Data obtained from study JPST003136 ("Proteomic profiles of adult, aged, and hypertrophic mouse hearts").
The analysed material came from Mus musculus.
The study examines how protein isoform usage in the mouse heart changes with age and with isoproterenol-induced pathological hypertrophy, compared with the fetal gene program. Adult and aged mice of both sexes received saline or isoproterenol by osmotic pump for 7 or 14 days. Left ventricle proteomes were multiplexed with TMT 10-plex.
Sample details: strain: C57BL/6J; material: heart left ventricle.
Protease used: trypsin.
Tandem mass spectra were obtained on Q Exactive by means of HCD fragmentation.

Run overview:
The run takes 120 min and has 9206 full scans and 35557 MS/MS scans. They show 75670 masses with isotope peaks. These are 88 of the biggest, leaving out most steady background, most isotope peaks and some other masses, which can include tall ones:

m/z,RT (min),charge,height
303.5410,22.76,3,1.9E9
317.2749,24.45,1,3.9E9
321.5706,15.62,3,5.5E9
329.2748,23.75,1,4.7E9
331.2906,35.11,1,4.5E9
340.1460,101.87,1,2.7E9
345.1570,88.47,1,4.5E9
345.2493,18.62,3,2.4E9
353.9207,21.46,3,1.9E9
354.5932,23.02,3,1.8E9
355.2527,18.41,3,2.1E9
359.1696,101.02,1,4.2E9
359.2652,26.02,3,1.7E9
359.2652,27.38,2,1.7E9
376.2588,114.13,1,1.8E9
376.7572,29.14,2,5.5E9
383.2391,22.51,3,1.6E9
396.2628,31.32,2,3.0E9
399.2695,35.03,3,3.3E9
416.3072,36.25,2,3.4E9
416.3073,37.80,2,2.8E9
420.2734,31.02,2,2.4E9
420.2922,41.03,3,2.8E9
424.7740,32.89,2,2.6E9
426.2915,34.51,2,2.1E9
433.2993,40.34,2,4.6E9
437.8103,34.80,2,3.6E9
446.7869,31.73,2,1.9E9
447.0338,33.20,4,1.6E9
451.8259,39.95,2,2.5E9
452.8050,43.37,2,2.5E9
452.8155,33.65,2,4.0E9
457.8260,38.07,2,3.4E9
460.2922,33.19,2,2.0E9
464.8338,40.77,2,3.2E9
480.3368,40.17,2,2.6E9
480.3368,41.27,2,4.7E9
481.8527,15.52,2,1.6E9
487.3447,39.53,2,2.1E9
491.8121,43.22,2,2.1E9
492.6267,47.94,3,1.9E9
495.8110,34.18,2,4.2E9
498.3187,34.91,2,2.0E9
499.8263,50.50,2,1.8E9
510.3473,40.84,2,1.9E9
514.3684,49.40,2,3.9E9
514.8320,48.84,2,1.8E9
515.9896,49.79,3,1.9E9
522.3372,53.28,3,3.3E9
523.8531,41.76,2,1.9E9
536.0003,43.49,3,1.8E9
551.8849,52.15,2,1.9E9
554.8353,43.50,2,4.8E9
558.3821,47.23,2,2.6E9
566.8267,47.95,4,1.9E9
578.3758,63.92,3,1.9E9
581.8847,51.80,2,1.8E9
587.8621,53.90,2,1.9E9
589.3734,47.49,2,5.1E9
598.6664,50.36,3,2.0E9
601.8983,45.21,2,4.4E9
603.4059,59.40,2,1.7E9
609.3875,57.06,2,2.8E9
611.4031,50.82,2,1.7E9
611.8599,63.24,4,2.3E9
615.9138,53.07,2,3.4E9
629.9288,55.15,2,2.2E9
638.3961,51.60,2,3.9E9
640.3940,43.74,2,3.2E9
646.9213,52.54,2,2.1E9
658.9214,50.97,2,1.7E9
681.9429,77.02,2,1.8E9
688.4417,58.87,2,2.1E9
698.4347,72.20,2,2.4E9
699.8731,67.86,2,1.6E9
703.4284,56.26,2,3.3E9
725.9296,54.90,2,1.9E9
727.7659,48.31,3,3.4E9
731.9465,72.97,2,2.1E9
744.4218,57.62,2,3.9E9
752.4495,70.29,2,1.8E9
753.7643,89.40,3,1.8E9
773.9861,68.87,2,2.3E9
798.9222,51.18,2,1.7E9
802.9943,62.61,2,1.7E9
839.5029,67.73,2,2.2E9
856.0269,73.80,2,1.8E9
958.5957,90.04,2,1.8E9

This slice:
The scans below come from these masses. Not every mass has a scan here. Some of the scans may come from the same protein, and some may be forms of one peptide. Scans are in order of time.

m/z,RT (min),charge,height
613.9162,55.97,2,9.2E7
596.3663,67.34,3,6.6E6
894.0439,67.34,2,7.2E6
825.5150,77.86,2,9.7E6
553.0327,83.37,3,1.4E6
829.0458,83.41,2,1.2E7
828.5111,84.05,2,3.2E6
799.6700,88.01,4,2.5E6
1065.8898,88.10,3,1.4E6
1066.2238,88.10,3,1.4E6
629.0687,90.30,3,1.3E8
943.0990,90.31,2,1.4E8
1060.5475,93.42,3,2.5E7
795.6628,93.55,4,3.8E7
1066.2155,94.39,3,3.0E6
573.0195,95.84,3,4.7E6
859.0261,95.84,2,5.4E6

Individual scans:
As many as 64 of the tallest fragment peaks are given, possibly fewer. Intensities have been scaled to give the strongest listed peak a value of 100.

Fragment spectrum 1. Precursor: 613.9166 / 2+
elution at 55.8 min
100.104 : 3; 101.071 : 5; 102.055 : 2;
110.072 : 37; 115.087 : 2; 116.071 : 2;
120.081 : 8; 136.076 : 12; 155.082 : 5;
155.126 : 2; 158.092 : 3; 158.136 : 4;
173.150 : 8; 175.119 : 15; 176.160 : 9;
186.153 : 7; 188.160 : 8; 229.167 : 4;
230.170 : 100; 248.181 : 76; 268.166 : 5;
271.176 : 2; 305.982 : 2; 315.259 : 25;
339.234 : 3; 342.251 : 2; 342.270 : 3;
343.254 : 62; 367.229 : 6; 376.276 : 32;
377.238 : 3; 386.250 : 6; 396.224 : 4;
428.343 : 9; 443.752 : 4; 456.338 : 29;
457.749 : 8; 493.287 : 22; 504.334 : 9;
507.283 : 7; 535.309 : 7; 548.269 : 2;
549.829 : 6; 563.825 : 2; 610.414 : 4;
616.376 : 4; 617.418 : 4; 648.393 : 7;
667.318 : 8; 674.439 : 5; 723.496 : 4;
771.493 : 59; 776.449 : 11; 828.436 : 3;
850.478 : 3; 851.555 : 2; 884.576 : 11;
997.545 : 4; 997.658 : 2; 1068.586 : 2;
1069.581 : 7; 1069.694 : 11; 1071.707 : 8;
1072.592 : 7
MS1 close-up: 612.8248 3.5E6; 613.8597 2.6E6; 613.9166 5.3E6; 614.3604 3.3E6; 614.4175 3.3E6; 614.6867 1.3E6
Best hit: (tmt)-LLPGLQK(tmt) [0.99]
From: Fumarate hydratase, mitochondrial (Fh, P97807)
Labelled peaks:
ion	m/z
Imm-Q	101.071
intact tag	230.170
LPG internal	268.166
a1	315.259
b1	343.254
y1	376.276
y5++	386.250
PGLQ internal	396.224
a2	428.343
b2	456.338
y2	504.334
b4	610.414
y3	617.418
y4	674.439
b5	723.496
y5	771.493
b6	851.555
y6	884.576

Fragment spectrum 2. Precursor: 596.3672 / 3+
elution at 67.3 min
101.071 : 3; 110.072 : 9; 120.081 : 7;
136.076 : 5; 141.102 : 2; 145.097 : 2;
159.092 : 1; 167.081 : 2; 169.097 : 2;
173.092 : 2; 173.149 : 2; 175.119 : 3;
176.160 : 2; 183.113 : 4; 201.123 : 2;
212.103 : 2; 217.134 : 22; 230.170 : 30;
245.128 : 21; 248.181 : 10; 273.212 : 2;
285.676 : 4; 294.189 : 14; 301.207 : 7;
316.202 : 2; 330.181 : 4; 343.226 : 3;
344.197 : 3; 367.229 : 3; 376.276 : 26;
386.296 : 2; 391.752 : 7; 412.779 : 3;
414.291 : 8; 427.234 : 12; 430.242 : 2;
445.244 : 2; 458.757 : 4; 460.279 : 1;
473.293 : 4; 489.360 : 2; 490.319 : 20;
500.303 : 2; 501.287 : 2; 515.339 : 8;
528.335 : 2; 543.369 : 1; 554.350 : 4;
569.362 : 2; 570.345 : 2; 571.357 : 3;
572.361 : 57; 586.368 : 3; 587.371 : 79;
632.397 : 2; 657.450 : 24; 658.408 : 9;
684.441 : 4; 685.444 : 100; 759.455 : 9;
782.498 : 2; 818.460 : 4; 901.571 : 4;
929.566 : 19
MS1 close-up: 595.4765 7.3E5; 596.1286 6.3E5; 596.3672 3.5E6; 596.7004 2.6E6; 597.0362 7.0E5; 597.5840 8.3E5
Best hit: (tmt)-ALTGLPFVTAPNK(tmt) [0.99]
From: Fumarate hydratase, mitochondrial (Fh, P97807)
Labelled peaks:
ion	m/z
Imm-F	120.081
AP-CO internal	141.102
TA-CO internal	145.097
AP internal	169.097
TA internal	173.092
VT-H2O internal	183.113
VT internal	201.123
PN internal	212.103
PF-CO internal	217.134
intact tag	230.170
PF internal	245.128
a1	273.212
y3-NH3++	285.676
y3++	294.189
b1	301.207
PFV internal	344.197
y1	376.276
a2	386.296
b2	414.291
PFVT internal	445.244
y2-NH3	473.293
y2	490.319
b3	515.339
b4-H2O	554.350
y3-H2O	569.362
y3-NH3	570.345
b4	572.361
y3	587.371
a5	657.450
y4	658.408
b5	685.444
y5	759.455
b6	782.498
a7	901.571
b7	929.566

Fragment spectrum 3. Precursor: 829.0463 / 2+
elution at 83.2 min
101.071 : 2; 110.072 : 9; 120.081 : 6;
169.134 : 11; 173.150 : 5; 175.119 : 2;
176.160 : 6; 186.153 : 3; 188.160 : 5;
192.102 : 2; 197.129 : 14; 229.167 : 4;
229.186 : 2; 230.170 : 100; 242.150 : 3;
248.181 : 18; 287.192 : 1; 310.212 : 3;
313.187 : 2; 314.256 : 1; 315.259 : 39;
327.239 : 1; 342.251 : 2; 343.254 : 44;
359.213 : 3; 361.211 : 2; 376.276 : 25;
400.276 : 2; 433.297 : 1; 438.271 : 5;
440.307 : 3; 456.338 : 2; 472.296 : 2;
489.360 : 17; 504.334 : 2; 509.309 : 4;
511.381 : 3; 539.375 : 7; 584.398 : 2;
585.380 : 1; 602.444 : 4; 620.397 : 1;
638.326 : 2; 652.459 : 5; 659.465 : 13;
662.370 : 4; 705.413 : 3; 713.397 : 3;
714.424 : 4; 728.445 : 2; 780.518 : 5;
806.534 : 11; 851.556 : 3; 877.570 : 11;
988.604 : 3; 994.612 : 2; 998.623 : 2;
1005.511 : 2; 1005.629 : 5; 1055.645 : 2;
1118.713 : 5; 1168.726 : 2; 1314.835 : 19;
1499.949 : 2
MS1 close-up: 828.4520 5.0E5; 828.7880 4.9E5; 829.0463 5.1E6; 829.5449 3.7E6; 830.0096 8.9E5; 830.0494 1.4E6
Best hit: (tmt)-IPVIQAFGILK(tmt) [0.99]
From: Fumarate hydratase, mitochondrial (Fh, P97807)
Labelled peaks:
ion	m/z
Imm-Q	101.071
Imm-F	120.081
PV-CO internal	169.134
PV internal	197.129
intact tag	230.170
IQ internal	242.150
PVI internal	310.212
IQA internal	313.187
a1	315.259
b1	343.254
y1	376.276
PVIQ internal	438.271
b2	440.307
y2	489.360
PVIQA internal	509.309
a3	511.381
b3	539.375
y3	602.444
b4	652.459
y4	659.465
b5	780.518
y5	806.534
b6	851.556
y6	877.570
y7-NH3	988.604
b7	998.623
y7	1005.629
b8	1055.645
y8	1118.713
b9	1168.726
y10	1314.835

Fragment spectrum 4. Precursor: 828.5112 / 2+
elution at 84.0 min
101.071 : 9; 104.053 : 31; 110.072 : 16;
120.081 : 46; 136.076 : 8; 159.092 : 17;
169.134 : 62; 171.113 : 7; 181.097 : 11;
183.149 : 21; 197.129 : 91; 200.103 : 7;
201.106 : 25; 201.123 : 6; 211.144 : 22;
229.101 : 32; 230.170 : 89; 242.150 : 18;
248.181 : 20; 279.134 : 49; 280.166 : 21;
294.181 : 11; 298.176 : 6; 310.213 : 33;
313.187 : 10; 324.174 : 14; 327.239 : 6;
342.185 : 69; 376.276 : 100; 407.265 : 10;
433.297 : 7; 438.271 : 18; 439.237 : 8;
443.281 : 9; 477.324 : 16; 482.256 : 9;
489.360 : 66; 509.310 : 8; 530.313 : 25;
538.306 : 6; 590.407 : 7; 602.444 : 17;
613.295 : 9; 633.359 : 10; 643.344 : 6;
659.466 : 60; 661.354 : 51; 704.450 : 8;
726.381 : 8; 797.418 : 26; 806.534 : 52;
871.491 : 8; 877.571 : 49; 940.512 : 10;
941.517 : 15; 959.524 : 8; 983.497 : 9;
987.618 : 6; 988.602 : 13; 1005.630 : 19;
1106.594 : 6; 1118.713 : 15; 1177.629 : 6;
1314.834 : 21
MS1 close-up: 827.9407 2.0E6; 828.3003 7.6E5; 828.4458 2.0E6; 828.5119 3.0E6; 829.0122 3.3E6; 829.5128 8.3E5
Against scan 3, the neutral mass is about 1.07 Da lighter. The peaks in common include that scan's y2, y3, y4, y5, y6, y7, y8 and y10. Shifted by that mass: scan 3's b1 to 342.185 (b3 here), b2 to 439.237 (b4 here), b3 to 538.306 (b5 here).
Best hit: MPIPVIQAFGILK(tmt) [0.99]
From: Fumarate hydratase, mitochondrial (Fh, P97807)
Labelled peaks:
ion	m/z
Imm-Q	101.071
Imm-M	104.053
Imm-F	120.081
PV-CO internal	169.134
GI internal	171.113
PI-CO internal	183.149
PV internal	197.129
QA internal	200.103
a2	201.106
PI internal	211.144
b2	229.101
intact tag	230.170
IQ internal	242.150
IPV internal	310.213
IQA internal	313.187
b3-H2O	324.174
b3	342.185
y1	376.276
PIPV internal	407.265
PVIQ internal	438.271
b4	439.237
y2	489.360
PVIQA internal	509.310
b5	538.306
y3	602.444
y4	659.466
y5	806.534
y6	877.571
y7-NH3	988.602
y7	1005.630
y8	1118.713
y10	1314.834

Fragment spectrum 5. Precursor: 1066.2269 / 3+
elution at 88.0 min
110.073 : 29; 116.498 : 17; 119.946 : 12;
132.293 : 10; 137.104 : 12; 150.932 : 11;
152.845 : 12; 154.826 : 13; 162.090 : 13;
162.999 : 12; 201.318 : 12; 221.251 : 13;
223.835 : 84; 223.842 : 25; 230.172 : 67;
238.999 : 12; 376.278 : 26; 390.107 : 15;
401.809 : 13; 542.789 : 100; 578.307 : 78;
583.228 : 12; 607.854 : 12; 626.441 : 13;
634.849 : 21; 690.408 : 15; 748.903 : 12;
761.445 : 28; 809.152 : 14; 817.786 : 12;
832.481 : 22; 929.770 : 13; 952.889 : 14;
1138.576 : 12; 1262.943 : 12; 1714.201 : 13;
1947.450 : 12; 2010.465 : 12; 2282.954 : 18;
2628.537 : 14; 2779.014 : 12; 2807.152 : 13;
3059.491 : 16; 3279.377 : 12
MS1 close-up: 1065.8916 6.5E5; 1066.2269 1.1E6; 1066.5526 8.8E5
Best hit: (tmt)-FEALAAHDALVELSGAMNTAAC(cam)SLM(ox)K(tmt) as its M+1 isotope [0.45] / (tmt)-FEALAAHDALVELSGAM(ox)NTAAC(cam)SLMK(tmt) as its M+1 isotope [0.40] / something else [0.15]
Localization is not certain.
From: Fumarate hydratase, mitochondrial (Fh, P97807)
Labelled peaks (best match):
ion	m/z
Imm-H	110.073
intact tag	230.172
y1	376.278
b8++	542.789
b9++	578.307
b10++	634.849
b4	690.408
b12++	748.903
b5	761.445
b6	832.481

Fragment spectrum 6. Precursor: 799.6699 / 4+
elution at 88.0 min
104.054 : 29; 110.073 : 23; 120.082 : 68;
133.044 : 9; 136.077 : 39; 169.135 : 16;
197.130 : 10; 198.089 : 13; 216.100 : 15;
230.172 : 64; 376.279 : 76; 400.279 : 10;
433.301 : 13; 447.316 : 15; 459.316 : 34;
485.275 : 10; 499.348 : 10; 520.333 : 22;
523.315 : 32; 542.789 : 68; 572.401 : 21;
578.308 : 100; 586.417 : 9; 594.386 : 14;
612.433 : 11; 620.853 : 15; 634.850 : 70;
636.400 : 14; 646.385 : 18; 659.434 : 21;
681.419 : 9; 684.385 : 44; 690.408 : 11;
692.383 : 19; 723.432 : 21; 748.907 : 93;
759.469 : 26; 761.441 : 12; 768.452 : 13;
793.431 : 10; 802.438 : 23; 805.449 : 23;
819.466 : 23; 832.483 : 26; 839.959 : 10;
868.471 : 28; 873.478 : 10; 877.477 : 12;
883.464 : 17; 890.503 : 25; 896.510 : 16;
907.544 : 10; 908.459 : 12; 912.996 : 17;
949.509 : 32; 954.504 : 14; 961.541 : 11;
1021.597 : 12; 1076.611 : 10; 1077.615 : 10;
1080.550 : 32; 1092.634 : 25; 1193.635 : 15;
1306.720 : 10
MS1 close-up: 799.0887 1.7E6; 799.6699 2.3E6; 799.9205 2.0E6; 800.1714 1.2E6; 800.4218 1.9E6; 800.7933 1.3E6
Best hit: (tmt)-FEALAAHDALVELSGAMNTAAC(cam)SLM(ox)K(tmt) [0.90]
From: Fumarate hydratase, mitochondrial (Fh, P97807)
Labelled peaks:
ion	m/z
Imm-M	104.054
Imm-H	110.073
Imm-F	120.082
Imm-C(cam)	133.044
NT-H2O internal	198.089
NT internal	216.100
intact tag	230.172
y1	376.279
y2-CH4SO	459.316
b7++	485.275
y2	523.315
b8++	542.789
y3-CH4SO	572.401
b9++	578.308
b10++	634.850
y3	636.400
y4-CH4SO	659.434
b11++	684.385
b4	690.408
y4	723.432
b12++	748.907
b5	761.441
b13++	805.449
y5-CH4SO	819.466
b6	832.483
b14-H2O++	839.959
b15-H2O++	868.471
b15++	877.477
y5	883.464
y6-CH4SO	890.503
b16++	912.996
y6	954.504
y7-CH4SO	961.541

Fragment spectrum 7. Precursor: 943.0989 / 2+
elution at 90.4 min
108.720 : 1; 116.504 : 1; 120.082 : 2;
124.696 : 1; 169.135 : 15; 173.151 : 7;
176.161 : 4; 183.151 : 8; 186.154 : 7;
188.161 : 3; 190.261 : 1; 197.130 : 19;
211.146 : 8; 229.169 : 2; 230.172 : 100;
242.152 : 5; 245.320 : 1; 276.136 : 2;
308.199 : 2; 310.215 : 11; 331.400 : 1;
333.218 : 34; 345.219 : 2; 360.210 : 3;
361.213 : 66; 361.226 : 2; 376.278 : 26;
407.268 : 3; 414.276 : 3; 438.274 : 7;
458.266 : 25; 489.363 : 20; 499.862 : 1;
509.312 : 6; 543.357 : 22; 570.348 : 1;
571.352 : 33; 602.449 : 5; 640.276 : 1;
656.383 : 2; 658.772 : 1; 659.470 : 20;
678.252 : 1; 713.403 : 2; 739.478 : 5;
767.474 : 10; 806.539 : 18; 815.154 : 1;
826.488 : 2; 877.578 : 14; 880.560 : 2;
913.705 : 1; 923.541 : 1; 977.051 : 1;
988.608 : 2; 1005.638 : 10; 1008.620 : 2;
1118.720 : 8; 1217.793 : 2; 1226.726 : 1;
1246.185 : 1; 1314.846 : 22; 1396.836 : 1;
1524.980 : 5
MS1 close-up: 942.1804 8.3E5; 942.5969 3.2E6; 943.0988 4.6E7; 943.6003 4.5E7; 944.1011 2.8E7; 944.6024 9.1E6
Relative to scan 4, the neutral mass is about 229.18 Da heavier. Shared peaks include that scan's y2, y3, y4, y5, y6, y7, y8 and y10. Moved by the same mass: scan 4's b2 to 458.266, b3 to 571.352, b5 to 767.474.
Best hit: (tmt)-MPIPVIQAFGILK(tmt) [0.90]
From: Fumarate hydratase, mitochondrial (Fh, P97807)
Labelled peaks:
ion	m/z
Imm-F	120.082
PV-CO internal	169.135
PI-CO internal	183.151
PV internal	197.130
PI internal	211.146
intact tag	230.172
IQ internal	242.152
AFG internal	276.136
PIP internal	308.199
IPV internal	310.215
a1	333.218
b1	361.213
y1	376.278
PIPV internal	407.268
PVIQ internal	438.274
b2	458.266
y2	489.363
PVIQA internal	509.312
a3	543.357
b3	571.352
y3	602.449
PVIQAF internal	656.383
y4	659.470
a5	739.478
b5	767.474
y5	806.539
y6	877.578
b6	880.560
y7-NH3	988.608
y7	1005.638
b7	1008.620
y8	1118.720
y9	1217.793
b9	1226.726
y10	1314.846
b11	1396.836
y12	1524.980

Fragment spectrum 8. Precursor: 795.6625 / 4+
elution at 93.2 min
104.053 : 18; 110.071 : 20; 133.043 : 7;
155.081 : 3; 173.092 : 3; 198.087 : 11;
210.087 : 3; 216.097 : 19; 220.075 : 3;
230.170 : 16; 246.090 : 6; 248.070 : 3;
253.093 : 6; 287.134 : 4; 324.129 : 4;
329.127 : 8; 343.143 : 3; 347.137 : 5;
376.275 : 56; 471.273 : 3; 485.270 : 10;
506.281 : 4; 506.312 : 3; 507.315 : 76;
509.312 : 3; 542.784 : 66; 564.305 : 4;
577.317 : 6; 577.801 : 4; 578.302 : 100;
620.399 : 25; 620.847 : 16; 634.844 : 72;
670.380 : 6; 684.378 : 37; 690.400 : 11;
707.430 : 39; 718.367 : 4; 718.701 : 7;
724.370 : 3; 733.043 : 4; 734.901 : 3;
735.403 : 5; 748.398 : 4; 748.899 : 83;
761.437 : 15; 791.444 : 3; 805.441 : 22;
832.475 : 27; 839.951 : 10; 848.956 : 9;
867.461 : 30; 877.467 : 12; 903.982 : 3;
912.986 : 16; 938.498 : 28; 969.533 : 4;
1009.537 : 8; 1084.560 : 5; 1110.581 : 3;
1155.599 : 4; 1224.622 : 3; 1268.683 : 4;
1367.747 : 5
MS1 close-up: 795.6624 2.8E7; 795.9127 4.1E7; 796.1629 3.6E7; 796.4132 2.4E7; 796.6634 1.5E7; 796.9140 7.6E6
Compared with scan 6, this peptide measures about 16.03 Da lighter. Recurring here: that scan's b9++, b10++, b11++, b12++, b13++, b15++, b16++ and y1.
Best hit: (tmt)-FEALAAHDALVELSGAMNTAAC(cam)SLMK(tmt) [0.99]
From: Fumarate hydratase, mitochondrial (Fh, P97807)
Labelled peaks:
ion	m/z
Imm-M	104.053
Imm-H	110.071
Imm-C(cam)	133.043
TA-H2O internal	155.081
TA internal	173.092
NT-H2O internal	198.087
NT internal	216.097
C(cam)S-CO internal	220.075
intact tag	230.170
MN internal	246.090
C(cam)S internal	248.070
HD internal	253.093
NTA internal	287.134
AHD internal	324.129
MNT-H2O internal	329.127
MNT internal	347.137
y1	376.275
b7++	485.270
b2	506.281
y2	507.315
b8++	542.784
b3	577.317
b9++	578.302
y3	620.399
b10++	634.844
b11++	684.378
b4	690.400
y4	707.430
b12++	748.899
b5	761.437
b13++	805.441
b6	832.475
b14-H2O++	839.951
b14++	848.956
y5	867.461
b15++	877.467
b16-H2O++	903.982
b16++	912.986
y6	938.498
b7	969.533
y7	1009.537
b8	1084.560
y8	1110.581
b9	1155.599
y9	1224.622
b10	1268.683
b11	1367.747

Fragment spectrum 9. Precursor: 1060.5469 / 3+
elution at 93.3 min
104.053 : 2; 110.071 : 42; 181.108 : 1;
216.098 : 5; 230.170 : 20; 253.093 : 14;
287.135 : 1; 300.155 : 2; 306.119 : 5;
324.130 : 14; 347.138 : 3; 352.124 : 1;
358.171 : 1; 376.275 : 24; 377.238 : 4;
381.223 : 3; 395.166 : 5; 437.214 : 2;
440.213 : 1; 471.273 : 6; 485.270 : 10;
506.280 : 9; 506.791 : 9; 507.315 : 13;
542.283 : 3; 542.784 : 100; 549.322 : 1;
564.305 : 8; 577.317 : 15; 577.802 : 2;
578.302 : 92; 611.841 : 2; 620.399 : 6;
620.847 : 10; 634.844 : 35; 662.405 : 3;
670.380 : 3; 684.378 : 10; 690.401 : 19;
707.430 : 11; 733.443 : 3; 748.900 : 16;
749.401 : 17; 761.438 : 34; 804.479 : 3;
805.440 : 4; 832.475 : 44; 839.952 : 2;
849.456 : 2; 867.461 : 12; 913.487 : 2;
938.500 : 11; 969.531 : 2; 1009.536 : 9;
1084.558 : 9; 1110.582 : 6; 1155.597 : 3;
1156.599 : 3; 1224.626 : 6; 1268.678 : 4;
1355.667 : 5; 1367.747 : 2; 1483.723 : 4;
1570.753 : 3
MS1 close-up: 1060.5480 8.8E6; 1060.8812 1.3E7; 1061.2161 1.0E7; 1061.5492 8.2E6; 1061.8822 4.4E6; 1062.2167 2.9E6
Same neutral mass as scan 8, in a different charge state and at about the same time. The peaks in common include scan 8's y2, y3, y4, y5, y6, y7, y8 and y9.
Best hit: (tmt)-FEALAAHDALVELSGAMNTAAC(cam)SLMK(tmt) [0.99]
From: Fumarate hydratase, mitochondrial (Fh, P97807)
Labelled peaks:
ion	m/z
Imm-M	104.053
Imm-H	110.071
NT internal	216.098
intact tag	230.170
HD internal	253.093
NTA internal	287.135
DAL internal	300.155
AHD internal	324.130
MNT internal	347.138
NTAA internal	358.171
y1	376.275
b1	377.238
AAHD internal	395.166
HDAL internal	437.214
b7++	485.270
b2	506.280
y2	507.315
b8++	542.784
a3	549.322
b3	577.317
b9++	578.302
y3	620.399
b10++	634.844
a4	662.405
b11++	684.378
b4	690.401
y4	707.430
a5	733.443
b12++	748.900
b12++ iso1	749.401
b5	761.438
a6	804.479
b13++	805.440
b6	832.475
b14-H2O++	839.952
y5-H2O	849.456
y5	867.461
y6	938.500
b7	969.531
y7	1009.536
b8	1084.558
y8	1110.582
b9	1155.597
b9 iso1	1156.599
y9	1224.626
b10	1268.678
y10	1355.667
b11	1367.747
y12	1483.723
y13	1570.753

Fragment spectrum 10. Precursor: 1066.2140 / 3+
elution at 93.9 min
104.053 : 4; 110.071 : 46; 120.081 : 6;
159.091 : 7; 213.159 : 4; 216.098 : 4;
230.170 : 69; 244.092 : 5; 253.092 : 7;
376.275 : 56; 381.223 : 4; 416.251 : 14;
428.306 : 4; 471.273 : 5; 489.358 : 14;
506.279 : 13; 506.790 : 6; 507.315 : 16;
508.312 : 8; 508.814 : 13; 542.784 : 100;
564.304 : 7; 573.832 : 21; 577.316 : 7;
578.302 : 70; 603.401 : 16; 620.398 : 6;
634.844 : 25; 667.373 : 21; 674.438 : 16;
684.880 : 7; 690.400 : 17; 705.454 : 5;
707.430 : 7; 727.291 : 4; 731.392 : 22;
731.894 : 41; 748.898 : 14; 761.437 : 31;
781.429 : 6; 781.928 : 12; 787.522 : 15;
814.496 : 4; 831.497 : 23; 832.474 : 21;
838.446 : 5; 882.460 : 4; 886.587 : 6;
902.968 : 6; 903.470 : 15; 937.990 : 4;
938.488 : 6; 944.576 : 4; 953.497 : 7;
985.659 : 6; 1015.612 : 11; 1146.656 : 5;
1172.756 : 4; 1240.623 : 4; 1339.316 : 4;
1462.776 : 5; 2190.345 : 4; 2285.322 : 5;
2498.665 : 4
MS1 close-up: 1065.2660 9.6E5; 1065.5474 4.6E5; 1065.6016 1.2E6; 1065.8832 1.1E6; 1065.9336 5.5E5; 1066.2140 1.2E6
Best hit: (tmt)-FEALAAHDALVELSGAM(ox)NTAAC(cam)SLMK(tmt) as its M+1 isotope [0.95]
From: Fumarate hydratase, mitochondrial (Fh, P97807)
Labelled peaks:
ion	m/z
Imm-M	104.053
Imm-H	110.071
Imm-F	120.081
LV internal	213.159
NT internal	216.098
intact tag	230.170
HD internal	253.092
y1	376.275
b2	506.279
y2	507.315
b8++	542.784
b3	577.316
b9++	578.302
y3	620.398
b10++	634.844
b4	690.400
y4	707.430
b12++	748.898
b5	761.437
b6	832.474
y6	938.488

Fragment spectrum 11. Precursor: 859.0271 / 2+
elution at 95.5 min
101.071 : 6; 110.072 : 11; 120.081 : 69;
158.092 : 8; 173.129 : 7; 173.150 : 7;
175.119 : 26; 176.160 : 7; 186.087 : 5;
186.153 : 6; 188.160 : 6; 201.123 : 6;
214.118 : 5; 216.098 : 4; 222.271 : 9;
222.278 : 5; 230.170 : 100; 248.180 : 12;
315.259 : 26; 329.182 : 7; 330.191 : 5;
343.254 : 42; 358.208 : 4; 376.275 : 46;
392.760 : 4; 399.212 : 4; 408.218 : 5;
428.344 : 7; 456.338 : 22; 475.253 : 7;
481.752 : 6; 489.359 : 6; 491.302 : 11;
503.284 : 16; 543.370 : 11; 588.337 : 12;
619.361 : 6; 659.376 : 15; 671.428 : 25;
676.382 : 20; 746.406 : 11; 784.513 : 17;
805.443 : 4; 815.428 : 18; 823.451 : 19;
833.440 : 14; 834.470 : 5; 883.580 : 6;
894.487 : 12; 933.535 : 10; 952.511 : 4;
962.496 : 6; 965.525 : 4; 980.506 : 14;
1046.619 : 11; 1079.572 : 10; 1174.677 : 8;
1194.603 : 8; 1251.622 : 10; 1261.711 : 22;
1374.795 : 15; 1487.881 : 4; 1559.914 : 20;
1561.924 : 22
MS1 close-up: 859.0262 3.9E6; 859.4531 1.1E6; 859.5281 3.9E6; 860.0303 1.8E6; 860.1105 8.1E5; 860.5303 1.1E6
Best hit: (tmt)-LISQIVSSITASLR [0.99]
From: Tubulin alpha-1B chain (Tuba1b, P05213) (or a close relative)
Labelled peaks:
ion	m/z
Imm-Q	101.071
y1-NH3	158.092
y1	175.119
intact tag	230.170
a1	315.259
ISQ internal	329.182
b1	343.254
y3-NH3	358.208
a2	428.344
b2	456.338
b3	543.370
b4	671.428
b5	784.513
y8	834.470
b6	883.580
y9	933.535
y10	1046.619
y11	1174.677
y12	1261.711
y13	1374.795

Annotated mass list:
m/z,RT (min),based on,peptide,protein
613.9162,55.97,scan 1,(tmt)-LLPGLQK(tmt),Fh
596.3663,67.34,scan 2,(tmt)-ALTGLPFVTAPNK(tmt),Fh
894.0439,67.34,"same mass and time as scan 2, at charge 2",(tmt)-ALTGLPFVTAPNK(tmt),Fh
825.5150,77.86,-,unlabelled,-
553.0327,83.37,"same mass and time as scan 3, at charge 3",(tmt)-IPVIQAFGILK(tmt),Fh
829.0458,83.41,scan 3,(tmt)-IPVIQAFGILK(tmt),Fh
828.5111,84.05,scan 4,MPIPVIQAFGILK(tmt),Fh
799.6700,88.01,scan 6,(tmt)-FEALAAHDALVELSGAMNTAAC(cam)SLM(ox)K(tmt),Fh
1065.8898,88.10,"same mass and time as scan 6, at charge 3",(tmt)-FEALAAHDALVELSGAMNTAAC(cam)SLM(ox)K(tmt),Fh
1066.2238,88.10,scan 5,(tmt)-FEALAAHDALVELSGAMNTAAC(cam)SLM(ox)K(tmt) as its M+1 isotope (site uncertain),Fh
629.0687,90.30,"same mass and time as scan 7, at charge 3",(tmt)-MPIPVIQAFGILK(tmt),Fh
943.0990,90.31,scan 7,(tmt)-MPIPVIQAFGILK(tmt),Fh
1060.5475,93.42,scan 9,(tmt)-FEALAAHDALVELSGAMNTAAC(cam)SLMK(tmt),Fh
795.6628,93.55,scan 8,(tmt)-FEALAAHDALVELSGAMNTAAC(cam)SLMK(tmt),Fh
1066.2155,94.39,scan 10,(tmt)-FEALAAHDALVELSGAM(ox)NTAAC(cam)SLMK(tmt) as its M+1 isotope,Fh
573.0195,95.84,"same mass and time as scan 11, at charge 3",(tmt)-LISQIVSSITASLR,Tuba1b (or a close relative)
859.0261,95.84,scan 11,(tmt)-LISQIVSSITASLR,Tuba1b (or a close relative)

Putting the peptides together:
- Scans 1, 2, 3, 4, 5, 6, 7, 8, 9 and 10: 5 peptides of Fumarate hydratase, mitochondrial (Fh, P97807). These scans cover residues 85-97, 204-210 and 296-334 of its 507 residues.